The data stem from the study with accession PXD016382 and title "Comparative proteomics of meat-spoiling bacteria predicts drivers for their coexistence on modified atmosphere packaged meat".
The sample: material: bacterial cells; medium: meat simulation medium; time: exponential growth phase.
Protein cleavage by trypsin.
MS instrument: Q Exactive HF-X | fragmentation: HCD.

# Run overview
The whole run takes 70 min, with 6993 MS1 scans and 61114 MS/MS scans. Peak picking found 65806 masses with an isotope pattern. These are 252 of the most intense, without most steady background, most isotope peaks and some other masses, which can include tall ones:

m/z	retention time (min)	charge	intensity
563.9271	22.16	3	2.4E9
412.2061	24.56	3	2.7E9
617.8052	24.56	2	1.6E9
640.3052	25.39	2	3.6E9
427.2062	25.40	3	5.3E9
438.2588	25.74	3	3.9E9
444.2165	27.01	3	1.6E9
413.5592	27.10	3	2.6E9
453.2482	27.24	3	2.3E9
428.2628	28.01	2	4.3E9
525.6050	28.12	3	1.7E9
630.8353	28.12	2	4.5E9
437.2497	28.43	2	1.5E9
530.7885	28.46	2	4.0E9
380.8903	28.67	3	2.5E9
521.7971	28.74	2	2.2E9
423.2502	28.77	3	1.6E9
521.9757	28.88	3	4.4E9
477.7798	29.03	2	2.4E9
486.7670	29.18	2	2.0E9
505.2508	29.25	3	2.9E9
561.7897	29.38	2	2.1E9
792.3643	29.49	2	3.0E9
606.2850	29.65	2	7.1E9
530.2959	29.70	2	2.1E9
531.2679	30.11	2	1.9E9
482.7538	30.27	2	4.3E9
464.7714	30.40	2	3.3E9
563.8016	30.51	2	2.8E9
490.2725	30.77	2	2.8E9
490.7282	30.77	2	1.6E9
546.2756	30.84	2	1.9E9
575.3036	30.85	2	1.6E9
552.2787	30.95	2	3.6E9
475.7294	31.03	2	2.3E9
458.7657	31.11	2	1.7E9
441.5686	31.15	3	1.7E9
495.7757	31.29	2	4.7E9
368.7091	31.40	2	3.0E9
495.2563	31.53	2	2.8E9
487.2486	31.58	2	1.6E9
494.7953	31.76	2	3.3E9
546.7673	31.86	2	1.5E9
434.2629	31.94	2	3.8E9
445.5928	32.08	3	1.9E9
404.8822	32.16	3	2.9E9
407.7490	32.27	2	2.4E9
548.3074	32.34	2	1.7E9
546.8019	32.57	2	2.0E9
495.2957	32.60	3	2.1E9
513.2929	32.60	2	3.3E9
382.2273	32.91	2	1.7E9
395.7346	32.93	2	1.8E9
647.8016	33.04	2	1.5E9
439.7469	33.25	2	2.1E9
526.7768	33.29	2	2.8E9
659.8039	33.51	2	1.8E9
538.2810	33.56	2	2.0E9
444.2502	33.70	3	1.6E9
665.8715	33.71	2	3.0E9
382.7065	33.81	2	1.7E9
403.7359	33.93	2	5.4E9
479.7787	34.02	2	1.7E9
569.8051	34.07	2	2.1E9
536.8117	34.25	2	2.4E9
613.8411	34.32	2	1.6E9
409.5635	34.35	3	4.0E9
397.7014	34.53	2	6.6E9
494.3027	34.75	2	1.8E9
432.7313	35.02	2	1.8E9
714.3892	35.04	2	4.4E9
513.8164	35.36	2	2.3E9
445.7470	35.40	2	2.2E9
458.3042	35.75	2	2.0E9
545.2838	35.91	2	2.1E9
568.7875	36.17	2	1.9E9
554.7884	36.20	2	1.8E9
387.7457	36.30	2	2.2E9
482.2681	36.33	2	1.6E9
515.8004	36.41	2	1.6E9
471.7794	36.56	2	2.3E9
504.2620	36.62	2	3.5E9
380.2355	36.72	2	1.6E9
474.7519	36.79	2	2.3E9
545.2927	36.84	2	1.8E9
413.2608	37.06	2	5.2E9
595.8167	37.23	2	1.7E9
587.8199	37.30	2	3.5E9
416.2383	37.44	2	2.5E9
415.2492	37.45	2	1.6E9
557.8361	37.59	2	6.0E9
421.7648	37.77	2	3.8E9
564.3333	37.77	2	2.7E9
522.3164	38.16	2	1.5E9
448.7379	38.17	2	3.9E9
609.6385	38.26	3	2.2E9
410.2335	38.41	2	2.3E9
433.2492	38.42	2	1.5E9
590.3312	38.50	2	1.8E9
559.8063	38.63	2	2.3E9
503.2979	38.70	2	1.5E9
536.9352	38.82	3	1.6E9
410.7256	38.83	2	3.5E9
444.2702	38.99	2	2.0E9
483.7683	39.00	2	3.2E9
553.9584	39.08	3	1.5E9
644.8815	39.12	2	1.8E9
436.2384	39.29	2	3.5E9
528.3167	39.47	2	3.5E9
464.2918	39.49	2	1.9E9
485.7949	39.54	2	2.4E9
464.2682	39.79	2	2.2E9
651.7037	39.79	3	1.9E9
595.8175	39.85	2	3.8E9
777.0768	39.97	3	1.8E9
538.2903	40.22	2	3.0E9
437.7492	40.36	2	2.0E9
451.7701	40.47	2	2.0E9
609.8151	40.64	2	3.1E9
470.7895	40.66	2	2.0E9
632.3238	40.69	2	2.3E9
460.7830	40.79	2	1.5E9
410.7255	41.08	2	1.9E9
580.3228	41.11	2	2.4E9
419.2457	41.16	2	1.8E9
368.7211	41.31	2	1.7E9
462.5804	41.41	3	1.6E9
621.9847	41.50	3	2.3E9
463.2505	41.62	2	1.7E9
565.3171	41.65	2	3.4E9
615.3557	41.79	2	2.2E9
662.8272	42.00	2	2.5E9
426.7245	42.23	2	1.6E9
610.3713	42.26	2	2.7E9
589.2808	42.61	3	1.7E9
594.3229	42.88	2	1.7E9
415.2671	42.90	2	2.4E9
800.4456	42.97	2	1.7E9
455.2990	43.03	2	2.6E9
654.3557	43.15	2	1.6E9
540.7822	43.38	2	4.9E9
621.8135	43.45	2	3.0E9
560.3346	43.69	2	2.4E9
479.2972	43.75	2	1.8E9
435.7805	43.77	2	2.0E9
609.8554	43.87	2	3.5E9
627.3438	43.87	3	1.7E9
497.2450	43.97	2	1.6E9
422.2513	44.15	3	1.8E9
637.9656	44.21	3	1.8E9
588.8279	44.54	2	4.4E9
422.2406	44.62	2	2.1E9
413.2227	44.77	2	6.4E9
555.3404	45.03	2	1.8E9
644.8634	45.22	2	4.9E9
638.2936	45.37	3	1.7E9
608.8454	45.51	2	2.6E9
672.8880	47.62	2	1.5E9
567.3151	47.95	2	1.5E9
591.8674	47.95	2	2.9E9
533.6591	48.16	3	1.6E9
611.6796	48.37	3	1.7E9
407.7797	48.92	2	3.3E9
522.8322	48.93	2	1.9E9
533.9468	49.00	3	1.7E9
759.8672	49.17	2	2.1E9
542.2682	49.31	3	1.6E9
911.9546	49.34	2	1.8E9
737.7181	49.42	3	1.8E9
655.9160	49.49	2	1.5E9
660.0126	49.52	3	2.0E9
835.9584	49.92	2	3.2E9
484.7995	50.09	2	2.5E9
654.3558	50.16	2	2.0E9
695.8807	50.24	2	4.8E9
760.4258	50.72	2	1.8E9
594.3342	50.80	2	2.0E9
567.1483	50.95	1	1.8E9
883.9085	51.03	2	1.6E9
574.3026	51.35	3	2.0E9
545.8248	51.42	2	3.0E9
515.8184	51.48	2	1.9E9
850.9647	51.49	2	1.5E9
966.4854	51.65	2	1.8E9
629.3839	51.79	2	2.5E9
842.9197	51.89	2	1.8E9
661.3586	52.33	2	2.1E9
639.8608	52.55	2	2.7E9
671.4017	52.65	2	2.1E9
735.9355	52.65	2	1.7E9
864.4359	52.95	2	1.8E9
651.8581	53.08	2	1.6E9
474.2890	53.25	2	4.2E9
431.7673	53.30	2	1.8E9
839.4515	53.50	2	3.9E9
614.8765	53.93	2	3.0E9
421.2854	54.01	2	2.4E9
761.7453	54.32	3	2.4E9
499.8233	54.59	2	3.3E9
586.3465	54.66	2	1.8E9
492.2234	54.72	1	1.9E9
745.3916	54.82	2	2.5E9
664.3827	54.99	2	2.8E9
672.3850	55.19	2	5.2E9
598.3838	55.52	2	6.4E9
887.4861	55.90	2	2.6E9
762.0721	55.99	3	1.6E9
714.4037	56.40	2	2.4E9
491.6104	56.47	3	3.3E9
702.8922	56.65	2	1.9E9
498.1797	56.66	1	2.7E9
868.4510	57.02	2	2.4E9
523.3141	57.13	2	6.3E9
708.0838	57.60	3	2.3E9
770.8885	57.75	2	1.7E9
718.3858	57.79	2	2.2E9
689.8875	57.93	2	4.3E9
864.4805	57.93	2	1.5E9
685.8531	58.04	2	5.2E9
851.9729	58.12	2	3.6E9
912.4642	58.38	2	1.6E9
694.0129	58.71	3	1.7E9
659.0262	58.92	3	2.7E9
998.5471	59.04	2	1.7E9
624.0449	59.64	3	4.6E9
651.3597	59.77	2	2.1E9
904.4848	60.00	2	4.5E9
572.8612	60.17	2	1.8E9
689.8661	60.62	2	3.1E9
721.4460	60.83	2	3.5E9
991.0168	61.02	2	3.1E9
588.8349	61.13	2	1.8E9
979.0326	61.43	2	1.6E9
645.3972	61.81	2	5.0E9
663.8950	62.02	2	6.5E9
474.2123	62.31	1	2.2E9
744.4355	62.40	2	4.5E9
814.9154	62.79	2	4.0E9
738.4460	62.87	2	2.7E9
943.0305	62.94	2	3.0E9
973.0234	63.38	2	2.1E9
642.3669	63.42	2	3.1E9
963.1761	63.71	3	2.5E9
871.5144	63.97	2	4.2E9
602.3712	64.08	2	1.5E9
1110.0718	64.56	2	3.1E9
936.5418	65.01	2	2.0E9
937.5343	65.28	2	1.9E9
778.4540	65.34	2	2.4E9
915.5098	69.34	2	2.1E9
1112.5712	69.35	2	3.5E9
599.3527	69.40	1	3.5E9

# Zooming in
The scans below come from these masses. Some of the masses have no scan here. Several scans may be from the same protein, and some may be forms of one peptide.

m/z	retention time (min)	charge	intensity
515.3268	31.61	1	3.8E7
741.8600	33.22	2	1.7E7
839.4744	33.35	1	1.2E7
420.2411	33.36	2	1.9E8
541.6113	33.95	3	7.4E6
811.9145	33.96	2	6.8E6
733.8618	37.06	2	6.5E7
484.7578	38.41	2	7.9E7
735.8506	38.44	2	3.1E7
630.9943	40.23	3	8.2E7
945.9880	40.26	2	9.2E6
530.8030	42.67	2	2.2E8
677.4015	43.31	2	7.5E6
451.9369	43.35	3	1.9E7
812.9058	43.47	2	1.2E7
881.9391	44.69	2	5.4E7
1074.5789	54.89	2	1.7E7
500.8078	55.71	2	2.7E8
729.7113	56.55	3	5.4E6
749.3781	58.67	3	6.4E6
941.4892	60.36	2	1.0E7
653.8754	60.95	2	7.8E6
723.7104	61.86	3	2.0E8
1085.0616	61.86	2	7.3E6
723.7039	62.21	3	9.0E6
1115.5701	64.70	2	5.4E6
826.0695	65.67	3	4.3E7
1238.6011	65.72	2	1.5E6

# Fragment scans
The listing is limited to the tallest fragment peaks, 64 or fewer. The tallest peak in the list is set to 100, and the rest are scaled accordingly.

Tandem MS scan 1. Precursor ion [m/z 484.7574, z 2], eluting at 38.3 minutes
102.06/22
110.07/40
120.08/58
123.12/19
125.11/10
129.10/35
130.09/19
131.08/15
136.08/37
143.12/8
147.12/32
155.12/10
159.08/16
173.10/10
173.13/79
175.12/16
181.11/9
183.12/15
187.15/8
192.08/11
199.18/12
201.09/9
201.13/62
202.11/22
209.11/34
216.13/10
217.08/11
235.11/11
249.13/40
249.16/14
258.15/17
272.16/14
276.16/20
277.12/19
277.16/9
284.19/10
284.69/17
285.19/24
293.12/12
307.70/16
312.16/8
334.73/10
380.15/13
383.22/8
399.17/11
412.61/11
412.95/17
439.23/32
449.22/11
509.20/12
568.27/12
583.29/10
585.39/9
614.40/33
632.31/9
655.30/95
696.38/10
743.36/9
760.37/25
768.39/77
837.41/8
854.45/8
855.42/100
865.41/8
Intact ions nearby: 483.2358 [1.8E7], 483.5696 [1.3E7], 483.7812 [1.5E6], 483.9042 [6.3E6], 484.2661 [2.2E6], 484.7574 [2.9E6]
Ion assignments: 147.12 (y(1)), 276.16 (y(2)), 439.23 (y(3)), 568.27 (y(4)), 655.30 (y(5)), 768.39 (y(6)), 855.42 (y(7)), 201.13 (b(2)), 129.10 (y(1)-H2O), 130.09 (y(1)-NH3), 258.15 (y(2)-H2O), 837.41 (y(7)-H2O), 183.12 (b(2)-H2O), 173.13 (a(2)), 217.08 (SE internal), 293.12 (EY internal), 380.15 (SEY internal), 509.20 (SEYE internal), 102.06 (imm. E), 136.08 (imm. Y)
Likeliest peptide: LSISEYEK
Estimated probability: 99%
Not ruled out: nothing close
Source protein: Hydroxymethylglutaryl-CoA synthase (CKN69_05820, A0A2R8A2H4)

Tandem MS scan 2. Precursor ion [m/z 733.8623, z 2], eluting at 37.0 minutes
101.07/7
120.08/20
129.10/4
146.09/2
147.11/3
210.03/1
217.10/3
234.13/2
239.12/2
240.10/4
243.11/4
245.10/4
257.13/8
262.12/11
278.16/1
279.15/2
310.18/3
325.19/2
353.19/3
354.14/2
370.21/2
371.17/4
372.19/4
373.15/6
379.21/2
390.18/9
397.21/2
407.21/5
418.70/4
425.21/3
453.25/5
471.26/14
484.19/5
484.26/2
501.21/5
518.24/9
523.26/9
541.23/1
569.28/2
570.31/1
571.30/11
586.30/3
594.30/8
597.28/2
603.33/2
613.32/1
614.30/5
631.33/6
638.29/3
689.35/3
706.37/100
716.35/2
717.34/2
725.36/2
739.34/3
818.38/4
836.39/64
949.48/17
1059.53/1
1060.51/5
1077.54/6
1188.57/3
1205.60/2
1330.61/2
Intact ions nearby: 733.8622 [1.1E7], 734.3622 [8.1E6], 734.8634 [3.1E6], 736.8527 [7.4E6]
Ion assignments: 147.11 (y(1)), 278.16 (y(2)), 379.21 (y(3)), 523.26 (y(5)), 638.29 (y(6)), 739.34 (y(7)), 836.39 (y(8)), 418.70 (y(8)++), 949.48 (y(9)), 1077.54 (y(10)), 1205.60 (y(11)), 262.12 (b(2)), 390.18 (b(3)), 518.24 (b(4)), 631.33 (b(5)), 129.10 (y(1)-H2O), 818.38 (y(8)-H2O), 1059.53 (y(10)-H2O), 1060.51 (y(10)-NH3), 1188.57 (y(11)-NH3), 594.30 (y(11)-H2O++), 245.10 (b(2)-NH3), 373.15 (b(3)-NH3), 501.21 (b(4)-NH3), 613.32 (b(5)-H2O), 614.30 (b(5)-NH3), 234.13 (a(2)), 603.33 (a(5)), 243.11 (NQ internal), 257.13 (QQ internal), 370.21 (QQL internal), 371.17 (NQQ internal), 484.26 (NQQL internal), 101.07 (imm. Q), 120.08 (imm. F)
Likeliest peptide: FNQQLPTDGSTMK
Estimated probability: 99%
Not ruled out: nothing close
Source protein: Hydroxymethylglutaryl-CoA synthase (CKN69_05820, A0A2R8A2H4)

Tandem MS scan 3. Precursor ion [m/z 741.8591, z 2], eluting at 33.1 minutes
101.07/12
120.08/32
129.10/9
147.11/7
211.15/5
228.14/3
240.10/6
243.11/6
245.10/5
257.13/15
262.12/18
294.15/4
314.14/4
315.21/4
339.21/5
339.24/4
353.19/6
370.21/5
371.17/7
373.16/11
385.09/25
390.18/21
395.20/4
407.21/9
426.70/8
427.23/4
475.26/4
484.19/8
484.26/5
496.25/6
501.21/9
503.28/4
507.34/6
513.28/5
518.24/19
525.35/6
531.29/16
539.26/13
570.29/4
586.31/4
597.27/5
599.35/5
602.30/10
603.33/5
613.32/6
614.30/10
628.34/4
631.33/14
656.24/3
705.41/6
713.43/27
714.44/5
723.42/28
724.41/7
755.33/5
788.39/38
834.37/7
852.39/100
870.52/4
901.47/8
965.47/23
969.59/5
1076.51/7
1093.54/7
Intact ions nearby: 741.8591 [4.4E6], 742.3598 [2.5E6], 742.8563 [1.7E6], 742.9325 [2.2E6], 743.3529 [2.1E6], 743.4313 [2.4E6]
Compared with scan 2, this peptide measures about 15.99 Da heavier. The peaks in common include that scan's b(2), b(3), b(4), b(5) and y(1). Shifted by that mass: scan 2's y(2) to 294.15, y(3) to 395.20, y(5) to 539.26, y(7) to 755.33, y(8) to 852.39.
Ion assignments: 147.11 (y(1)), 294.15 (y(2)), 395.20 (y(3)), 539.26 (y(5)), 755.33 (y(7)), 852.39 (y(8)), 426.70 (y(8)++), 965.47 (y(9)), 1093.54 (y(10)), 262.12 (b(2)), 390.18 (b(3)), 518.24 (b(4)), 631.33 (b(5)), 129.10 (y(1)-H2O), 475.26 (y(5)-CH4SO), 788.39 (y(8)-CH4SO), 834.37 (y(8)-H2O), 901.47 (y(9)-CH4SO), 1076.51 (y(10)-NH3), 602.30 (y(11)-H2O++), 245.10 (b(2)-NH3), 373.16 (b(3)-NH3), 501.21 (b(4)-NH3), 613.32 (b(5)-H2O), 614.30 (b(5)-NH3), 603.33 (a(5)), 211.15 (LP internal), 243.11 (NQ internal), 257.13 (QQ internal), 314.14 (PTD internal), 339.21 (QLP internal), 370.21 (QQL internal), 371.17 (NQQ internal), 427.23 (LPTD internal), 484.26 (NQQL internal), 101.07 (imm. Q), 120.08 (imm. F)
Likeliest peptide: FNQQLPTDGSTM(ox)K
Estimated probability: 99%
Not ruled out: nothing close
Source protein: Hydroxymethylglutaryl-CoA synthase (CKN69_05820, A0A2R8A2H4)

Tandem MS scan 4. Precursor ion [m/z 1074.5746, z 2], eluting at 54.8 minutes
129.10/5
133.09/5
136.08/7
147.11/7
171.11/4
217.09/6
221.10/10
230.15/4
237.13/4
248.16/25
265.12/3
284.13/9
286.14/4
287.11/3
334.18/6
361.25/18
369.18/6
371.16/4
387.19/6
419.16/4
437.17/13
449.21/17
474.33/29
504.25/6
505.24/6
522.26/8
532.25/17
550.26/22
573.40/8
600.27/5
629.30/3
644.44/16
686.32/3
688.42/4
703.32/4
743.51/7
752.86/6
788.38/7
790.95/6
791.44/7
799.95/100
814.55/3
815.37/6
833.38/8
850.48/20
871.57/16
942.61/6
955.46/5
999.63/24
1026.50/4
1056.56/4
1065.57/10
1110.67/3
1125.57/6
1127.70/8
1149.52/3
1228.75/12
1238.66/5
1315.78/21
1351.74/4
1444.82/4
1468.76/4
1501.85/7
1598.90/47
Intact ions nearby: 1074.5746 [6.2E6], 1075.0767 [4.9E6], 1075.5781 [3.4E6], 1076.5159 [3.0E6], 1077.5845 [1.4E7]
Ion assignments: 147.11 (y(1)), 248.16 (y(2)), 361.25 (y(3)), 474.33 (y(4)), 573.40 (y(5)), 644.44 (y(6)), 743.51 (y(7)), 814.55 (y(8)), 871.57 (y(9)), 942.61 (y(10)), 999.63 (y(11)), 1127.70 (y(12)), 1228.75 (y(13)), 1315.78 (y(14)), 1444.82 (y(15)), 1501.85 (y(16)), 1598.90 (y(17)), 799.95 (y(17)++), 850.48 (y(18)++), 221.10 (b(2)), 334.18 (b(3)), 449.21 (b(4)), 550.26 (b(5)), 833.38 (b(8)), 1149.52 (b(11)), 129.10 (y(1)-H2O), 230.15 (y(2)-H2O), 1110.67 (y(12)-NH3), 790.95 (y(17)-H2O++), 791.44 (y(17)-NH3++), 532.25 (b(5)-H2O), 629.30 (b(6)-H2O), 686.32 (b(7)-H2O), 815.37 (b(8)-H2O), 522.26 (a(5)), 1065.57 (p-H2O++), 171.11 (GL internal), 217.09 (DT internal), 284.13 (PGE internal), 286.14 (GLD internal), 371.16 (DTPG internal), 387.19 (GLDT internal), 600.27 (PGESTQ internal), 136.08 (imm. Y)
Likeliest peptide: YGLDTPGESTQGAGAVAVLITK
Estimated probability: 99%
Not ruled out: nothing close
Source protein: Hydroxymethylglutaryl-CoA synthase (CKN69_05820, A0A2R8A2H4)

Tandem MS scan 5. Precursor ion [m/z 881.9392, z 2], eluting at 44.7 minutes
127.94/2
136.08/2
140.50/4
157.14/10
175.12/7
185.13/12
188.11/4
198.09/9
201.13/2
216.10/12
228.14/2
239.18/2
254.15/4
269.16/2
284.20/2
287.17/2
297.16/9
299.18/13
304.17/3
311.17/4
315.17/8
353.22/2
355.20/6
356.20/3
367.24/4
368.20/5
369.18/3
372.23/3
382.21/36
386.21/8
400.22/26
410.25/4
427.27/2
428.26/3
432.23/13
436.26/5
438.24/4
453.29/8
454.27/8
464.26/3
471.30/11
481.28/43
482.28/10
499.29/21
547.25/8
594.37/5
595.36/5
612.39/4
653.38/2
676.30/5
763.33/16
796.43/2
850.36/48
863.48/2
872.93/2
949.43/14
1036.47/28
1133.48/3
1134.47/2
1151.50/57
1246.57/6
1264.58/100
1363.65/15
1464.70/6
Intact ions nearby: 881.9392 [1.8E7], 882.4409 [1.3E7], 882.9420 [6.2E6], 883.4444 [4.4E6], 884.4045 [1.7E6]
Ion assignments: 175.12 (y(1)), 304.17 (y(2)), 432.23 (y(3)), 547.25 (y(4)), 676.30 (y(5)), 763.33 (y(6)), 850.36 (y(7)), 949.43 (y(8)), 1036.47 (y(9)), 1151.50 (y(10)), 1264.58 (y(11)), 1363.65 (y(12)), 1464.70 (y(13)), 185.13 (b(2)), 299.18 (b(3)), 400.22 (b(4)), 499.29 (b(5)), 1133.48 (y(10)-H2O), 1134.47 (y(10)-NH3), 1246.57 (y(11)-H2O), 382.21 (b(4)-H2O), 481.28 (b(5)-H2O), 594.37 (b(6)-H2O), 595.36 (b(6)-NH3), 796.43 (b(8)-H2O), 157.14 (a(2)), 372.23 (a(4)), 471.30 (a(5)), 872.93 (p-H2O++), 188.11 (NT-CO internal), 198.09 (NT-H2O internal), 201.13 (TV internal), 216.10 (NT internal), 228.14 (LN internal), 297.16 (NTV-H2O internal), 315.17 (NTV internal), 428.26 (LNTV internal)
Likeliest peptide: ALNTVIDSVSSEDQER
Estimated probability: 99%
Not ruled out: nothing close
Source protein: Hydroxymethylglutaryl-CoA synthase (CKN69_05820, A0A2R8A2H4)

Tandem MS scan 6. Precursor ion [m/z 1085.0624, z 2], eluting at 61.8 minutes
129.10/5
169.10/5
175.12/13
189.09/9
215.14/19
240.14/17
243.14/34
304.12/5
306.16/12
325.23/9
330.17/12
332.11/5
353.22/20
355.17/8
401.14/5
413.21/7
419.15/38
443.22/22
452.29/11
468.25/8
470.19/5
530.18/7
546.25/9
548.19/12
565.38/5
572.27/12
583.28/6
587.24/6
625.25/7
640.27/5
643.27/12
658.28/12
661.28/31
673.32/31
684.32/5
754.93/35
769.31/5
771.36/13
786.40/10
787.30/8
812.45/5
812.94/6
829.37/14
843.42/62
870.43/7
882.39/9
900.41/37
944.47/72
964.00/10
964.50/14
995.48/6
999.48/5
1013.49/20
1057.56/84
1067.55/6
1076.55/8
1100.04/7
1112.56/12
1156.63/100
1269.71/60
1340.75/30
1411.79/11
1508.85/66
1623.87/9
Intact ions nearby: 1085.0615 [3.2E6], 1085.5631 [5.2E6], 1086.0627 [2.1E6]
Ion assignments: 175.12 (y(1)), 306.16 (y(2)), 443.22 (y(3)), 572.27 (y(4)), 673.32 (y(5)), 786.40 (y(6)), 843.42 (y(7)), 944.47 (y(8)), 1057.56 (y(9)), 1156.63 (y(10)), 1269.71 (y(11)), 1340.75 (y(12)), 1411.79 (y(13)), 1508.85 (y(14)), 754.93 (y(14)++), 1623.87 (y(15)), 964.00 (y(18)++), 243.14 (b(2)), 330.17 (b(3)), 546.25 (b(5)), 661.28 (b(6)), 829.37 (b(8)), 900.41 (b(9)), 1013.49 (b(10)), 1112.56 (b(11)), 413.21 (b(4)-H2O), 643.27 (b(6)-H2O), 882.39 (b(9)-H2O), 995.48 (b(10)-H2O), 215.14 (a(2)), 1076.55 (p-NH3++), 169.10 (PA internal), 189.09 (ST internal), 240.14 (PAA internal), 304.12 (STD internal), 332.11 (TDD internal), 353.22 (PAAI internal), 355.17 (DPAA internal), 419.15 (STDD internal), 452.29 (PAAIV internal), 565.38 (PAAIVL internal), 964.50 (y(18)++ isotope)
Likeliest peptide: IESTDDPAAIVLTGITEHMR
Estimated probability: 99%
Not ruled out: nothing close
Source protein: Hydroxymethylglutaryl-CoA synthase (CKN69_05820, A0A2R8A2H4)

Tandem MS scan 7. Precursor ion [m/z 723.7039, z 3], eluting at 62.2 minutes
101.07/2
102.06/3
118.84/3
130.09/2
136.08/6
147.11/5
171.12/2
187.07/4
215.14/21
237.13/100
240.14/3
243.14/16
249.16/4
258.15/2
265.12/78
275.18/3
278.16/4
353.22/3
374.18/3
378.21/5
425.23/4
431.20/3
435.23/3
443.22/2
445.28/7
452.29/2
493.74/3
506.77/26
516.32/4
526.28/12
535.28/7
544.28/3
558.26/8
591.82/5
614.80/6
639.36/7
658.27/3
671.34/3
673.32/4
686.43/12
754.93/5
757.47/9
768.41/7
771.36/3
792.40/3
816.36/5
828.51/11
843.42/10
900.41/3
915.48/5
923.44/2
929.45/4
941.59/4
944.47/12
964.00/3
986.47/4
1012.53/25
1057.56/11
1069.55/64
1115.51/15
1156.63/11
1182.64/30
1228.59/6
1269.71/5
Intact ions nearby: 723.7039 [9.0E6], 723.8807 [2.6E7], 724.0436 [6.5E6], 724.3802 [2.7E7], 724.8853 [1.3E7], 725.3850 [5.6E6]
Same neutral mass as scan 6, in a different charge state and at about the same time. Recurring here: scan 6's y(5), y(7), y(8), y(9), y(10), y(11), y(14)++ and y(18)++.
Ion assignments: 443.22 (y(3)), 673.32 (y(5)), 843.42 (y(7)), 944.47 (y(8)), 1057.56 (y(9)), 1156.63 (y(10)), 1269.71 (y(11)), 754.93 (y(14)++), 964.00 (y(18)++), 243.14 (b(2)), 900.41 (b(9)), 215.14 (a(2)), 102.06 (imm. E)
Likeliest peptide: IESTDDPAAIVLTGITEHMR
Estimated probability: 90%
Not ruled out: nothing close
Source protein: Hydroxymethylglutaryl-CoA synthase (CKN69_05820, A0A2R8A2H4)
Another precursor seems to contribute: TYIGPFEITFMK/2 at m/z 723.88, with 147.11 (y(1)), 265.12 (b(2)), 278.16 (y(2)), 378.21 (b(3)), 425.23 (y(3)), 435.23 (b(4)), 526.28 (y(4)), 639.36 (y(5)), 768.41 (y(6)), 915.48 (y(7)), 1012.53 (y(8)), 1069.55 (y(9)), 1182.64 (y(10))

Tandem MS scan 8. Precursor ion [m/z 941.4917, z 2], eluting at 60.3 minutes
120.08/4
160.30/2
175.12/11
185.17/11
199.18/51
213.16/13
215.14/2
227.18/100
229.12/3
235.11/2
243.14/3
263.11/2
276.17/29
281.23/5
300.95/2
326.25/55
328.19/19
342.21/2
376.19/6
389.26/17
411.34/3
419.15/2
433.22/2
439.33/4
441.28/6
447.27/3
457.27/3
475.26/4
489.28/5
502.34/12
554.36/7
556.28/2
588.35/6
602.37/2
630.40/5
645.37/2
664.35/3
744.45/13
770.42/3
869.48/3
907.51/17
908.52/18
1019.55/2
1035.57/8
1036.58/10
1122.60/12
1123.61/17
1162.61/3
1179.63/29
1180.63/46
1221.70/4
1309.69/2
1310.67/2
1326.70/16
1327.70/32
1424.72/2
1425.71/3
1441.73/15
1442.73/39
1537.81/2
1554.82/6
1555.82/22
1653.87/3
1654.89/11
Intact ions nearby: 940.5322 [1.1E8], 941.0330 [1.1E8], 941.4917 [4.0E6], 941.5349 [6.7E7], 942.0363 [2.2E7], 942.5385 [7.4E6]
Ion assignments: 556.28 (y(5)), 770.42 (y(7)), 869.48 (y(8)), 1221.70 (y(12)), 243.14 (b(2)), 1326.70 (b(13)), 215.14 (a(2))
Likeliest peptide: IESTDDPAAIVLTGITEH
Estimated probability: 30%
Not ruled out: nothing close
Source protein: Hydroxymethylglutaryl-CoA synthase (CKN69_05820, A0A2R8A2H4), if the peptide is right

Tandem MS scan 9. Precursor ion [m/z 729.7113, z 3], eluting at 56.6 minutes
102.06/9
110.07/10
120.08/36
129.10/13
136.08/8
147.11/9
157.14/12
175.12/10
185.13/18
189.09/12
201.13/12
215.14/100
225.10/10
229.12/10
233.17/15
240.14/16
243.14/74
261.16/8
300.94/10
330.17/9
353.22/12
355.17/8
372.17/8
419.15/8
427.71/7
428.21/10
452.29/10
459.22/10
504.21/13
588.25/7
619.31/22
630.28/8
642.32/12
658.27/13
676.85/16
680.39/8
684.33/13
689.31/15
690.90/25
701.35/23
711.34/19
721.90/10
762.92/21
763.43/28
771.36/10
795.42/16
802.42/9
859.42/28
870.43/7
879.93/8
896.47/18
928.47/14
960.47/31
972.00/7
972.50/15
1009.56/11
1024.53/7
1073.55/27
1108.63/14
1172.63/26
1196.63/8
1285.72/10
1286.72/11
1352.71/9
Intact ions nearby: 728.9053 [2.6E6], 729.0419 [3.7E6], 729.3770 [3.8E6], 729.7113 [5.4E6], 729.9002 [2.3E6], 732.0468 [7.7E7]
Ion assignments: 175.12 (y(1)), 459.22 (y(3)), 689.31 (y(5)), 859.42 (y(7)), 960.47 (y(8)), 1073.55 (y(9)), 1172.63 (y(10)), 1285.72 (y(11)), 762.92 (y(14)++), 972.00 (y(18)++), 243.14 (b(2)), 330.17 (b(3)), 795.42 (y(7)-CH4SO), 896.47 (y(8)-CH4SO), 1009.56 (y(9)-CH4SO), 1108.63 (y(10)-CH4SO), 215.14 (a(2)), 240.14 (PAA internal), 353.22 (PAAI internal), 355.17 (DPAA internal), 419.15 (STDD internal), 452.29 (PAAIV internal), 102.06 (imm. E), 110.07 (imm. H), 763.43 (y(14)++ isotope), 972.50 (y(18)++ isotope), 1286.72 (y(11) isotope)
Likeliest peptide: IESTDDPAAIVLTGITEHM(ox)R as its M+2 isotope
Estimated probability: 95%
Not ruled out: nothing close
Source protein: Hydroxymethylglutaryl-CoA synthase (CKN69_05820, A0A2R8A2H4)

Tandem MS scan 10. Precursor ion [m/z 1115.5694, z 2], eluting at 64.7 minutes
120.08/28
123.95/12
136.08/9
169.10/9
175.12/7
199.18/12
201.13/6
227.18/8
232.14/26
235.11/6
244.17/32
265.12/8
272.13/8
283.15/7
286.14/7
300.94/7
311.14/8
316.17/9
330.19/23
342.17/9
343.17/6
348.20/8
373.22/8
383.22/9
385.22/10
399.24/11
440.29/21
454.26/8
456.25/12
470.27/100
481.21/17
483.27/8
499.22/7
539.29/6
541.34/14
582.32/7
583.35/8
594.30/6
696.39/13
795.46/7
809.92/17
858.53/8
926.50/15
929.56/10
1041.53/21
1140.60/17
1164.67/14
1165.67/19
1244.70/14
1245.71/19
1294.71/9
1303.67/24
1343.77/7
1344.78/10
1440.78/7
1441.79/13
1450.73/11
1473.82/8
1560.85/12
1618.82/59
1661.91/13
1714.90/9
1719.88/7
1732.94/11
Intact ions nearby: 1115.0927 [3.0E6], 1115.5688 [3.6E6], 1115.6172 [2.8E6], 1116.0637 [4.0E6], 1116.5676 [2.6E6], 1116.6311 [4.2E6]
Ion assignments: 175.12 (y(1)), 383.22 (y(3)), 454.26 (y(4)), 696.39 (y(6)), 795.46 (y(7)), 926.50 (y(8)), 1041.53 (y(9)), 1140.60 (y(10)), 1303.67 (y(11)), 1450.73 (y(12)), 1618.82 (y(14)), 809.92 (y(14)++), 1719.88 (y(15)), 201.13 (b(2)), 348.20 (b(3)), 330.19 (b(3)-H2O), 594.30 (b(5)-H2O), 316.17 (PAF internal), 499.22 (SFYT internal), 120.08 (imm. F), 136.08 (imm. Y)
Likeliest peptide: ISFYTPAFYVDMVELAHAR
Estimated probability: 99%
Not ruled out: nothing close
Source protein: Hydroxymethylglutaryl-CoA synthase (CKN69_05820, A0A2R8A2H4)
Another precursor seems to contribute: LIGDVATSEVSEVAGFLTPVPK/2 at m/z 1115.12, with 227.18 (b(2)), 244.17 (y(2)), 440.29 (y(4)), 541.34 (y(5)), 929.56 (y(9)), 1244.70 (y(12)), 1343.77 (y(13))

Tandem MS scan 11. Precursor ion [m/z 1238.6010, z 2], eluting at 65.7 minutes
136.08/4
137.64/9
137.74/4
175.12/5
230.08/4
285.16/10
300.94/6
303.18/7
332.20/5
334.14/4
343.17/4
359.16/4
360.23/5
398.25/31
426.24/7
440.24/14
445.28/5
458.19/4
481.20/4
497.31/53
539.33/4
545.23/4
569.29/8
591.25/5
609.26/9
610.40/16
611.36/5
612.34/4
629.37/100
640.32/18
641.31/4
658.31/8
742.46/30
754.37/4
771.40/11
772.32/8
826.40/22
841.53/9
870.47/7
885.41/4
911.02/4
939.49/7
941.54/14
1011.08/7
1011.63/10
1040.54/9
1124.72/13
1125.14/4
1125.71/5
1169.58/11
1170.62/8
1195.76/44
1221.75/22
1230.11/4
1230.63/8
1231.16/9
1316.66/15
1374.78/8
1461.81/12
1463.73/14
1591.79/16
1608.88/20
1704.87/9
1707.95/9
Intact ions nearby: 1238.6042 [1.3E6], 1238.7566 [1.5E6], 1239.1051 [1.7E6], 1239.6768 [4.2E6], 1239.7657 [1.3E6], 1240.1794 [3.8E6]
Ion assignments: 175.12 (y(1)), 303.18 (y(2)), 440.24 (y(3)), 569.29 (y(4)), 640.32 (y(5)), 826.40 (y(6)), 939.49 (y(7)), 1040.54 (y(8)), 1169.58 (y(9)), 1316.66 (y(10)), 1463.73 (y(11)), 1591.79 (y(12)), 1704.87 (y(13)), 481.20 (b(4)), 609.26 (b(5)), 772.32 (b(6)), 885.41 (b(7)), 334.14 (b(3)-H2O), 591.25 (b(5)-H2O), 359.16 (TEQ internal), 136.08 (imm. Y)
Likeliest peptide: YSTEQYIQFFETIWAEHQR
Estimated probability: 99%
Not ruled out: nothing close
Source protein: Hydroxymethylglutaryl-CoA synthase (CKN69_05820, A0A2R8A2H4)

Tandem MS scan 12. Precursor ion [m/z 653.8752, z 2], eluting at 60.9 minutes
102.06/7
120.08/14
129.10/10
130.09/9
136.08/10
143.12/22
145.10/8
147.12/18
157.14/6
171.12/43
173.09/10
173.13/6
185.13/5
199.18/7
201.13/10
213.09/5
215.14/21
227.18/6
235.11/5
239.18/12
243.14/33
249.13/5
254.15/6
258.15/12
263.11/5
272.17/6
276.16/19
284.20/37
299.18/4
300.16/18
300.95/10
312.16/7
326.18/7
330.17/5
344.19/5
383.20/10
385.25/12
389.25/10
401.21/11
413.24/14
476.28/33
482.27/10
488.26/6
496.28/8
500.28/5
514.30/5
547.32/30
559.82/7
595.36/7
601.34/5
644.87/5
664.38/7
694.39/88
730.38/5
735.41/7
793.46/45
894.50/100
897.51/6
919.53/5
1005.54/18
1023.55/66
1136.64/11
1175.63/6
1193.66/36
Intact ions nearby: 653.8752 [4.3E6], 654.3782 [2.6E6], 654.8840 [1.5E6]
Ion assignments: 147.12 (y(1)), 276.16 (y(2)), 389.25 (y(3)), 476.28 (y(4)), 547.32 (y(5)), 694.39 (y(6)), 793.46 (y(7)), 894.50 (y(8)), 1023.55 (y(9)), 1136.64 (y(10)), 1193.66 (y(11)), 171.12 (b(2)), 284.20 (b(3)), 413.24 (b(4)), 514.30 (b(5)), 129.10 (y(1)-H2O), 130.09 (y(1)-NH3), 258.15 (y(2)-H2O), 1005.54 (y(9)-H2O), 559.82 (y(10)-H2O++), 496.28 (b(5)-H2O), 595.36 (b(6)-H2O), 143.12 (a(2)), 385.25 (a(4)), 644.87 (p-H2O++), 173.13 (TV-CO internal), 201.13 (TV internal), 215.14 (LE-CO internal), 243.14 (LE internal), 300.16 (GLE internal), 312.16 (ETV-H2O internal), 326.18 (LET-H2O internal), 330.17 (ETV internal), 344.19 (LET internal), 401.21 (GLET internal), 102.06 (imm. E), 120.08 (imm. F)
Likeliest peptide: LGLETVFASIEK
Estimated probability: 99%
Not ruled out: nothing close
Source protein: GNAT family N-acetyltransferase (MX635_03145, A0AAW8R6W6)

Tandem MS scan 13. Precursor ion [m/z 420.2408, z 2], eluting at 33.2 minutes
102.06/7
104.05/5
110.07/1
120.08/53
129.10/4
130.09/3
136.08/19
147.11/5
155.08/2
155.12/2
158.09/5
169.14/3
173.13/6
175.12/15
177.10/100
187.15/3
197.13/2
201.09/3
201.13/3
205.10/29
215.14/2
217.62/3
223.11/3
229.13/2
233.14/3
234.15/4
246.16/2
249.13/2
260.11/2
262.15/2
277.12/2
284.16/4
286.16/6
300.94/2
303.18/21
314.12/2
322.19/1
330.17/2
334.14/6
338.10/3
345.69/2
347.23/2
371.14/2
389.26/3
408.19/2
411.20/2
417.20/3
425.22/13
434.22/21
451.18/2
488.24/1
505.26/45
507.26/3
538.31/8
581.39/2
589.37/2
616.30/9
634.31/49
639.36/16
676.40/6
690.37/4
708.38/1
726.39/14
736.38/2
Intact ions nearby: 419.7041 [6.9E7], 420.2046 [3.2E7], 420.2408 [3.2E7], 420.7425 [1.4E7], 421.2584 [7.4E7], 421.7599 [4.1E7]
Ion assignments: 175.12 (y(1)), 262.15 (y(2)), 425.22 (y(3)), 538.31 (y(4)), 639.36 (y(5)), 726.39 (y(6)), 201.13 (b(2)), 158.09 (y(1)-NH3), 408.19 (y(3)-NH3), 708.38 (y(6)-H2O), 284.16 (b(3)-H2O), 173.13 (a(2)), 136.08 (imm. Y)
Likeliest peptide: LSTLYSR
Estimated probability: 99%
Not ruled out: nothing close
Source protein: Hydroxymethylglutaryl-CoA synthase (CKN69_05820, A0A2R8A2H4)
Another precursor seems to contribute: GFEAMGAR/2 at m/z 419.70, with 205.10 (b(2)), 246.16 (y(2)), 303.18 (y(3)), 334.14 (b(3)), 434.22 (y(4)), 505.26 (y(5)), 634.31 (y(6))

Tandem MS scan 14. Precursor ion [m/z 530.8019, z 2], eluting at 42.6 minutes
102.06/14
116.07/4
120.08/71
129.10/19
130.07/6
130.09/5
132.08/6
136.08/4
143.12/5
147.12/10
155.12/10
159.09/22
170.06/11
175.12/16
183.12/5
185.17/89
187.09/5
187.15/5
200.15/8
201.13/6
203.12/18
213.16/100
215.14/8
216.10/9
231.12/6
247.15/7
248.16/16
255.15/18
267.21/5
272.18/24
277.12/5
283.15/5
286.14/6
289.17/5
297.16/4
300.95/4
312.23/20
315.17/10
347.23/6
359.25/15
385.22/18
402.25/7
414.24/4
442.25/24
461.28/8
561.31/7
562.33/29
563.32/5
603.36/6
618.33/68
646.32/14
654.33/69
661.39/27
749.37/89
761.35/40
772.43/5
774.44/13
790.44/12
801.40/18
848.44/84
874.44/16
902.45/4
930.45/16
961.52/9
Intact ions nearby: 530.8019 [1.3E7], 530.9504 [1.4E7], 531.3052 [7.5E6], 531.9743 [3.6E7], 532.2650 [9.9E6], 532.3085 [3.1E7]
Ion assignments: 175.12 (y(1)), 359.25 (y(3)), 561.31 (y(5)), 618.33 (y(6)), 749.37 (y(7)), 848.44 (y(8)), 961.52 (y(9)), 213.16 (b(2)), 312.23 (b(3)), 185.17 (a(2)), 203.12 (VM-CO internal), 231.12 (VM internal)
Likeliest peptide: VLVMGSDIAR
Estimated probability: 99%
Not ruled out: nothing close
Source protein: Hydroxymethylglutaryl-CoA synthase (CKN69_05820, A0A2R8A2H4)
Another precursor seems to contribute: WLDDEINR/2 at m/z 530.76, with 289.17 (y(2)), 402.25 (y(3)), 646.32 (y(5)), 761.35 (y(6)), 874.44 (y(7))

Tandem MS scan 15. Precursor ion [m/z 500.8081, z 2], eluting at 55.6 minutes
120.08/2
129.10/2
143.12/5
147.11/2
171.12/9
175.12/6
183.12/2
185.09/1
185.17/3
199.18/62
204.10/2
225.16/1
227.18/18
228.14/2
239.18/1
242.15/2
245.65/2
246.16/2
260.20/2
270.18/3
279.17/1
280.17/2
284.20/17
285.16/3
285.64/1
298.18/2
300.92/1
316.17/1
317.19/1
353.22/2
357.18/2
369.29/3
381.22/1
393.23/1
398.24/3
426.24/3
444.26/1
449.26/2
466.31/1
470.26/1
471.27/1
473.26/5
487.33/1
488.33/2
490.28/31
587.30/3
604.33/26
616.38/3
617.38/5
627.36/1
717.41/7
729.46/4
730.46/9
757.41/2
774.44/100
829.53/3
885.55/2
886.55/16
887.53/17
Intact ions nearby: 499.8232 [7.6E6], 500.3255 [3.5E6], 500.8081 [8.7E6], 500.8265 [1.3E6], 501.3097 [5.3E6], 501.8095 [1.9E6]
Ion assignments: 175.12 (y(1)), 246.16 (y(2)), 393.23 (y(3)), 490.28 (y(4)), 245.65 (y(4)++), 604.33 (y(5)), 717.41 (y(6)), 774.44 (y(7)), 887.53 (y(8)), 444.26 (y(8)++), 227.18 (b(2)), 284.20 (b(3)), 473.26 (y(4)-NH3), 587.30 (y(5)-NH3), 757.41 (y(7)-NH3), 199.18 (a(2)), 228.14 (LN internal), 285.16 (GLN internal), 316.17 (PFA internal), 398.24 (LGLN internal), 120.08 (imm. F)
Likeliest peptide: LLGLNPFAR
Estimated probability: 99%
Not ruled out: nothing close
Source protein: Hydroxymethylglutaryl-CoA synthase (CKN69_05820, A0A2R8A2H4)
Another precursor seems to contribute: IGVIENLLK/2 at m/z 499.82, with 147.11 (y(1)), 171.12 (b(2)), 260.20 (y(2)), 270.18 (b(3)), 487.33 (y(4)), 616.38 (y(5)), 729.46 (y(6)), 885.55 (y(8))

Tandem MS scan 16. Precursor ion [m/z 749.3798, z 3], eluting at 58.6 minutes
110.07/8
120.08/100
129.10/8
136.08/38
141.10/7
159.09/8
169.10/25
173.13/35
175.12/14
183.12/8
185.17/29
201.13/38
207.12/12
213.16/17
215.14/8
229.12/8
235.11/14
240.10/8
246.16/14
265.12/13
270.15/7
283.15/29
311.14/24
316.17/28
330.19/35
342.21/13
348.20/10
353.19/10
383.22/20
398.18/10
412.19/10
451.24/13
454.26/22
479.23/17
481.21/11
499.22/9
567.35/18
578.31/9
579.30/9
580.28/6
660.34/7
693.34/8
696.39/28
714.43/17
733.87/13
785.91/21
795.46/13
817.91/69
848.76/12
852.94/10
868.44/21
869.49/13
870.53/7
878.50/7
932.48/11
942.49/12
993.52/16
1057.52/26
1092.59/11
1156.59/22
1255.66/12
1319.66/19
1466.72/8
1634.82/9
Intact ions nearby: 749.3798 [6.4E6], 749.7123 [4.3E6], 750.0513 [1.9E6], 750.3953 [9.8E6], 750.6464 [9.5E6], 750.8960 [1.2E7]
Relative to scan 10, the neutral mass is about 15.99 Da heavier. The peaks in common include scan 10's b(2), b(3), y(1), y(3), y(4), y(6) and y(7). Shifted by that mass: that scan's y(8) to 942.49, y(9) to 1057.52, y(10) to 1156.59, y(11) to 1319.66, y(12) to 1466.72.
Ion assignments: 175.12 (y(1)), 246.16 (y(2)), 383.22 (y(3)), 454.26 (y(4)), 567.35 (y(5)), 696.39 (y(6)), 795.46 (y(7)), 942.49 (y(8)), 1057.52 (y(9)), 1156.59 (y(10)), 1319.66 (y(11)), 660.34 (y(11)++), 1466.72 (y(12)), 733.87 (y(12)++), 1634.82 (y(14)), 817.91 (y(14)++), 868.44 (y(15)++), 201.13 (b(2)), 348.20 (b(3)), 878.50 (y(8)-CH4SO), 993.52 (y(9)-CH4SO), 1092.59 (y(10)-CH4SO), 1255.66 (y(11)-CH4SO), 785.91 (y(14)-CH4SO++), 183.12 (b(2)-H2O), 330.19 (b(3)-H2O), 173.13 (a(2)), 141.10 (PA-CO internal), 169.10 (PA internal), 207.12 (SF-CO internal), 229.12 (VE internal), 235.11 (SF internal), 265.12 (YT internal), 270.15 (TPA internal), 283.15 (FY-CO internal), 311.14 (FY internal), 316.17 (PAF internal), 342.21 (VEL internal), 398.18 (SFY internal), 412.19 (FYT internal), 451.24 (ELAH internal), 479.23 (PAFY internal), 499.22 (SFYT internal), 578.31 (PAFYV internal), 693.34 (PAFYVD internal), 110.07 (imm. H), 120.08 (imm. F), 136.08 (imm. Y)
Likeliest peptide: ISFYTPAFYVDM(ox)VELAHAR
Estimated probability: 99%
Not ruled out: nothing close
Source protein: Hydroxymethylglutaryl-CoA synthase (CKN69_05820, A0A2R8A2H4)

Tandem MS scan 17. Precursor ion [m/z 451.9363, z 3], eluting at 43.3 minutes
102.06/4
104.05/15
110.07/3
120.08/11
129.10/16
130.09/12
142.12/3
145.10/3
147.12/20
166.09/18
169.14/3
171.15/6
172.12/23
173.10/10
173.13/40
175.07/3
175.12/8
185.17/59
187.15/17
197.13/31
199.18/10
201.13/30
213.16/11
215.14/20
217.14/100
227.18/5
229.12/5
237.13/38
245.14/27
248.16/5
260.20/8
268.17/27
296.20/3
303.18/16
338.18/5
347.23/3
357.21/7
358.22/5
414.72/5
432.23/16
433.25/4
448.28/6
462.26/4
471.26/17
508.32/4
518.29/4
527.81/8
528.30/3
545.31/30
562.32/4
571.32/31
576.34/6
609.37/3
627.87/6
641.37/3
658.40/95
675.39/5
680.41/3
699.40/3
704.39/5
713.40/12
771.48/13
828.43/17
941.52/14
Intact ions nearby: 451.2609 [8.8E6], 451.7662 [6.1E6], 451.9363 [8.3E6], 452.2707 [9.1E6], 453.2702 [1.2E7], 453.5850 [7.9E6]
Ion assignments: 147.12 (y(1)), 260.20 (y(2)), 347.23 (y(3)), 448.28 (y(4)), 576.34 (y(5)), 713.40 (y(6)), 357.21 (y(6)++), 828.43 (y(7)), 414.72 (y(7)++), 941.52 (y(8)), 471.26 (y(8)++), 527.81 (y(9)++), 571.32 (y(10)++), 627.87 (y(11)++), 213.16 (b(2)), 129.10 (y(1)-H2O), 130.09 (y(1)-NH3), 462.26 (y(8)-H2O++), 562.32 (y(10)-H2O++), 185.17 (a(2)), 110.07 (imm. H)
Likeliest peptide: VISLLDHQTSLK
Estimated probability: 99%
Not ruled out: nothing close
Source protein: Hydroxymethylglutaryl-CoA synthase (CKN69_05820, A0A2R8A2H4)

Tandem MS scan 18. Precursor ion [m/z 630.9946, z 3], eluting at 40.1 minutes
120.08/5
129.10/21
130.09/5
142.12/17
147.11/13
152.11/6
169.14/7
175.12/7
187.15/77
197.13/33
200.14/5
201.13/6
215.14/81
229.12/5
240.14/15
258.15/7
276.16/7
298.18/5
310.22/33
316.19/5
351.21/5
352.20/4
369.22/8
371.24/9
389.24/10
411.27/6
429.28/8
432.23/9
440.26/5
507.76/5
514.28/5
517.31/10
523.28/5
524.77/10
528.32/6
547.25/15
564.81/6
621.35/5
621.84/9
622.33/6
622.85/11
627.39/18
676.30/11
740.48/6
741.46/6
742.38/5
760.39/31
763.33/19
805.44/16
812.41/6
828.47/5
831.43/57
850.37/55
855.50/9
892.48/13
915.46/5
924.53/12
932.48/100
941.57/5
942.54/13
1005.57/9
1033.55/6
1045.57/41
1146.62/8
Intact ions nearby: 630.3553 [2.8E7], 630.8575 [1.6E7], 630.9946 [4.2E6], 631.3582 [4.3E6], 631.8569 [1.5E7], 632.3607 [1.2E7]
Relative to scan 5, the neutral mass is about 128.10 Da heavier. Recurring here: that scan's y(1), y(3), y(4), y(5), y(6) and y(7). Shifted by that mass: that scan's b(4) to 528.32 (b(5) here), b(5) to 627.39 (b(6) here).
Ion assignments: 175.12 (y(1)), 432.23 (y(3)), 547.25 (y(4)), 676.30 (y(5)), 763.33 (y(6)), 850.37 (y(7)), 200.14 (b(2)), 528.32 (b(5)), 627.39 (b(6)), 740.48 (b(7)), 855.50 (b(8)), 942.54 (b(9)), 924.53 (b(9)-H2O)
Likeliest peptide: KALNTVIDSVSSEDQER
Estimated probability: 99%
Not ruled out: nothing close
Source protein: Hydroxymethylglutaryl-CoA synthase (CKN69_05820, A0A2R8A2H4)

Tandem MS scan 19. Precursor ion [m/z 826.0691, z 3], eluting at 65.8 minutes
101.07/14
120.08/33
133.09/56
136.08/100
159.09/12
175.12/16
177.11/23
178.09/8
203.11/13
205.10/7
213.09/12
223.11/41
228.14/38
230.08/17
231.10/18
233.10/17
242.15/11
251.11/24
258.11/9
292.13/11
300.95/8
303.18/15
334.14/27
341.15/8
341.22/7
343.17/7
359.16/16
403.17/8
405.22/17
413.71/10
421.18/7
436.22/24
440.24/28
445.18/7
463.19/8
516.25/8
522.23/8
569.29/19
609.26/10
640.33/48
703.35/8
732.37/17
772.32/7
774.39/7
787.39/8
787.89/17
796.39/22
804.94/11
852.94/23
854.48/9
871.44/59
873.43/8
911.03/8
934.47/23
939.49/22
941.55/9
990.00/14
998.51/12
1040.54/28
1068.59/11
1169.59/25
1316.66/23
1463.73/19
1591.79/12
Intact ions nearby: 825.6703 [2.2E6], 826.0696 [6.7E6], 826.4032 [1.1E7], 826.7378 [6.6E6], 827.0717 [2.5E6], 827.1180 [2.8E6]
Same neutral mass as scan 11, in a different charge state and at about the same time. Recurring here: that scan's y(4), y(5), y(7), y(8), y(9), y(10), y(11) and y(12).
Ion assignments: 175.12 (y(1)), 303.18 (y(2)), 440.24 (y(3)), 569.29 (y(4)), 640.33 (y(5)), 413.71 (y(6)++), 939.49 (y(7)), 1040.54 (y(8)), 1169.59 (y(9)), 1316.66 (y(10)), 1463.73 (y(11)), 732.37 (y(11)++), 1591.79 (y(12)), 796.39 (y(12)++), 852.94 (y(13)++), 934.47 (y(14)++), 998.51 (y(15)++), 251.11 (b(2)), 609.26 (b(5)), 772.32 (b(6)), 787.39 (y(12)-H2O++), 787.89 (y(12)-NH3++), 990.00 (y(15)-NH3++), 233.10 (b(2)-H2O), 334.14 (b(3)-H2O), 463.19 (b(4)-H2O), 223.11 (a(2)), 203.11 (TE-CO internal), 213.09 (TE-H2O internal), 231.10 (TE internal), 242.15 (IQ internal), 258.11 (EQ internal), 292.13 (QY internal), 341.15 (TEQ-H2O internal), 359.16 (TEQ internal), 403.17 (EQY-H2O internal), 405.22 (QYI internal), 421.18 (EQY internal), 522.23 (TEQY internal), 101.07 (imm. Q), 120.08 (imm. F), 136.08 (imm. Y), 159.09 (imm. W)
Likeliest peptide: YSTEQYIQFFETIWAEHQR
Estimated probability: 99%
Not ruled out: nothing close
Source protein: Hydroxymethylglutaryl-CoA synthase (CKN69_05820, A0A2R8A2H4)

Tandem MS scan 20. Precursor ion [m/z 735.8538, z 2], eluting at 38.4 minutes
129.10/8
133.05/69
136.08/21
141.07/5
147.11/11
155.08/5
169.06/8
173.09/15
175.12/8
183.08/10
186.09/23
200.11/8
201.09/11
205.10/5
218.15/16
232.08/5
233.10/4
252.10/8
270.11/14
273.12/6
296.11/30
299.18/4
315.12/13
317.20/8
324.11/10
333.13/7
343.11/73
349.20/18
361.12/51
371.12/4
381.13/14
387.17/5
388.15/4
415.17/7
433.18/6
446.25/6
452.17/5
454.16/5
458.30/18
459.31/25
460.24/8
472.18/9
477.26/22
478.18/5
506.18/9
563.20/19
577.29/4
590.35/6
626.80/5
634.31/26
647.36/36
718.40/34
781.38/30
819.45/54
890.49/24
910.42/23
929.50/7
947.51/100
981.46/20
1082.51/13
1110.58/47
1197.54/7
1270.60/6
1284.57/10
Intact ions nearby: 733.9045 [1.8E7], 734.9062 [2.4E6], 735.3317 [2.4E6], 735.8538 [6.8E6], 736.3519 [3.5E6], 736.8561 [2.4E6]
Ion assignments: 147.11 (y(1)), 218.15 (y(2)), 349.20 (y(3)), 477.26 (y(4)), 590.35 (y(5)), 647.36 (y(6)), 718.40 (y(7)), 819.45 (y(8)), 890.49 (y(9)), 947.51 (y(10)), 1110.58 (y(11)), 1270.60 (y(12)), 201.09 (b(2)), 361.12 (b(3)), 129.10 (y(1)-H2O), 929.50 (y(10)-H2O), 626.80 (y(12)-H2O++), 183.08 (b(2)-H2O), 343.11 (b(3)-H2O), 506.18 (b(4)-H2O), 563.20 (b(5)-H2O), 173.09 (a(2)), 333.13 (a(3)), 232.08 (AC(cam) internal), 296.11 (C(cam)Y-CO internal), 299.18 (GIQ internal), 324.11 (C(cam)Y internal), 381.13 (C(cam)YG internal), 452.17 (AC(cam)YG internal), 133.05 (imm. C(cam)), 136.08 (imm. Y)
Likeliest peptide: EAC(cam)YGATAGIQMAK
Estimated probability: 99%
Not ruled out: nothing close
Source protein: Hydroxymethylglutaryl-CoA synthase (CKN69_05820, A0A2R8A2H4)
Another precursor seems to contribute: ANSDTAEFGMEAAR/2 at m/z 735.33, with 175.12 (y(1)), 186.09 (b(2)), 273.12 (b(3)), 317.20 (y(3)), 388.15 (b(4)), 577.29 (y(5)), 781.38 (y(7)), 910.42 (y(8)), 981.46 (y(9)), 1082.51 (y(10)), 1197.54 (y(11)), 1284.57 (y(12))

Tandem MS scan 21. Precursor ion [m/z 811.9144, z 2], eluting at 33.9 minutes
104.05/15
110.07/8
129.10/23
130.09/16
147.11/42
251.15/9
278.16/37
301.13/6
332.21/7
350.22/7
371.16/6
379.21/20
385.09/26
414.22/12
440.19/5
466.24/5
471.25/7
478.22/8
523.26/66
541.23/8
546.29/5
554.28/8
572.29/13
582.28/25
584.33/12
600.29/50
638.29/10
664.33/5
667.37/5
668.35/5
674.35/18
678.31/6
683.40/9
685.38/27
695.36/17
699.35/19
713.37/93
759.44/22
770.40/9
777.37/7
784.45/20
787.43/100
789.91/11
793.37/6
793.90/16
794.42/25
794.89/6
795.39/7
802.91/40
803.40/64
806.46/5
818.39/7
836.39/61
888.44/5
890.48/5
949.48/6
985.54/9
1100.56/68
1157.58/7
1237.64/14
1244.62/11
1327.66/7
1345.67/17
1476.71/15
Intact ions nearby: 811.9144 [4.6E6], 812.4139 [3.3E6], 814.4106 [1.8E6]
Compared with scan 2, the neutral mass is about 156.10 Da heavier. Shared peaks include scan 2's y(1), y(2), y(3), y(5), y(6), y(8) and y(9). Moved by the same mass: scan 2's b(3) to 546.29 (b(4) here), b(4) to 674.35 (b(5) here), b(5) to 787.43 (b(6) here).
Ion assignments: 147.11 (y(1)), 278.16 (y(2)), 379.21 (y(3)), 466.24 (y(4)), 523.26 (y(5)), 638.29 (y(6)), 836.39 (y(8)), 949.48 (y(9)), 546.29 (b(4)), 674.35 (b(5)), 787.43 (b(6)), 985.54 (b(8)), 1100.56 (b(9)), 1157.58 (b(10)), 1244.62 (b(11)), 1345.67 (b(12)), 1476.71 (b(13)), 129.10 (y(1)-H2O), 130.09 (y(1)-NH3), 818.39 (y(8)-H2O), 1327.66 (b(12)-H2O), 664.33 (b(12)-H2O++), 759.44 (a(6)), 802.91 (p-H2O++), 803.40 (p-NH3++), 371.16 (PTDG internal), 104.05 (imm. M)
Likeliest peptide: RFNQQLPTDGSTMK
Estimated probability: 99%
Not ruled out: nothing close
Source protein: Hydroxymethylglutaryl-CoA synthase (CKN69_05820, A0A2R8A2H4)

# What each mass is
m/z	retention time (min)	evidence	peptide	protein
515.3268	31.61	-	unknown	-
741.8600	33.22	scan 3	FNQQLPTDGSTM(ox)K	Hydroxymethylglutaryl-CoA synthase (A0A2R8A2H4)
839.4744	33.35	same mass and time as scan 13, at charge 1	LSTLYSR	Hydroxymethylglutaryl-CoA synthase (A0A2R8A2H4)
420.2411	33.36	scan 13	LSTLYSR	Hydroxymethylglutaryl-CoA synthase (A0A2R8A2H4)
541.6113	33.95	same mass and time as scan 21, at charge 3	RFNQQLPTDGSTMK	Hydroxymethylglutaryl-CoA synthase (A0A2R8A2H4)
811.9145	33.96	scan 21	RFNQQLPTDGSTMK	Hydroxymethylglutaryl-CoA synthase (A0A2R8A2H4)
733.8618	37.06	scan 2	FNQQLPTDGSTMK	Hydroxymethylglutaryl-CoA synthase (A0A2R8A2H4)
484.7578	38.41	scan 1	LSISEYEK	Hydroxymethylglutaryl-CoA synthase (A0A2R8A2H4)
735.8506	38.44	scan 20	EAC(cam)YGATAGIQMAK	Hydroxymethylglutaryl-CoA synthase (A0A2R8A2H4)
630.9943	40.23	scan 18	KALNTVIDSVSSEDQER	Hydroxymethylglutaryl-CoA synthase (A0A2R8A2H4)
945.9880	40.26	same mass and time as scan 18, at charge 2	KALNTVIDSVSSEDQER	Hydroxymethylglutaryl-CoA synthase (A0A2R8A2H4)
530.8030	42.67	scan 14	VLVMGSDIAR	Hydroxymethylglutaryl-CoA synthase (A0A2R8A2H4)
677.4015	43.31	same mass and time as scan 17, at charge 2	VISLLDHQTSLK	Hydroxymethylglutaryl-CoA synthase (A0A2R8A2H4)
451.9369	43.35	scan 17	VISLLDHQTSLK	Hydroxymethylglutaryl-CoA synthase (A0A2R8A2H4)
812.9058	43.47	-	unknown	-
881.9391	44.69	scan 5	ALNTVIDSVSSEDQER	Hydroxymethylglutaryl-CoA synthase (A0A2R8A2H4)
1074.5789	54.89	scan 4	YGLDTPGESTQGAGAVAVLITK	Hydroxymethylglutaryl-CoA synthase (A0A2R8A2H4)
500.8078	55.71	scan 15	LLGLNPFAR	Hydroxymethylglutaryl-CoA synthase (A0A2R8A2H4)
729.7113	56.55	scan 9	IESTDDPAAIVLTGITEHM(ox)R as its M+2 isotope	Hydroxymethylglutaryl-CoA synthase (A0A2R8A2H4)
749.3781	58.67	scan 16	ISFYTPAFYVDM(ox)VELAHAR	Hydroxymethylglutaryl-CoA synthase (A0A2R8A2H4)
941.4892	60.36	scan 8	IESTDDPAAIVLTGITEH (only a guess)	Hydroxymethylglutaryl-CoA synthase (A0A2R8A2H4), if the peptide is right
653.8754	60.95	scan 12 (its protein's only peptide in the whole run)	LGLETVFASIEK	GNAT family N-acetyltransferase (A0AAW8R6W6) (rests on one peptide)
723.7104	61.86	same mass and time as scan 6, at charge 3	IESTDDPAAIVLTGITEHMR	Hydroxymethylglutaryl-CoA synthase (A0A2R8A2H4)
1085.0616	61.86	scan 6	IESTDDPAAIVLTGITEHMR	Hydroxymethylglutaryl-CoA synthase (A0A2R8A2H4)
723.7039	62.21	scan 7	IESTDDPAAIVLTGITEHMR	Hydroxymethylglutaryl-CoA synthase (A0A2R8A2H4)
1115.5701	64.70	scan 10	ISFYTPAFYVDMVELAHAR	Hydroxymethylglutaryl-CoA synthase (A0A2R8A2H4)
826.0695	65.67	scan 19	YSTEQYIQFFETIWAEHQR	Hydroxymethylglutaryl-CoA synthase (A0A2R8A2H4)
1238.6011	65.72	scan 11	YSTEQYIQFFETIWAEHQR	Hydroxymethylglutaryl-CoA synthase (A0A2R8A2H4)

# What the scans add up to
- Scans 1, 2, 3, 4, 5, 6, 7, 9, 10, 11, 13, 14, 15, 16, 17, 18, 19, 20 and 21: 14 peptides of Hydroxymethylglutaryl-CoA synthase (CKN69_05820, A0A2R8A2H4). These scans cover residues 8-26, 95-103, 109-122, 133-164, 200-218, 242-258, 265-271, 285-296 and 342-383 of its 388 residues. Scan 8 may belong here too.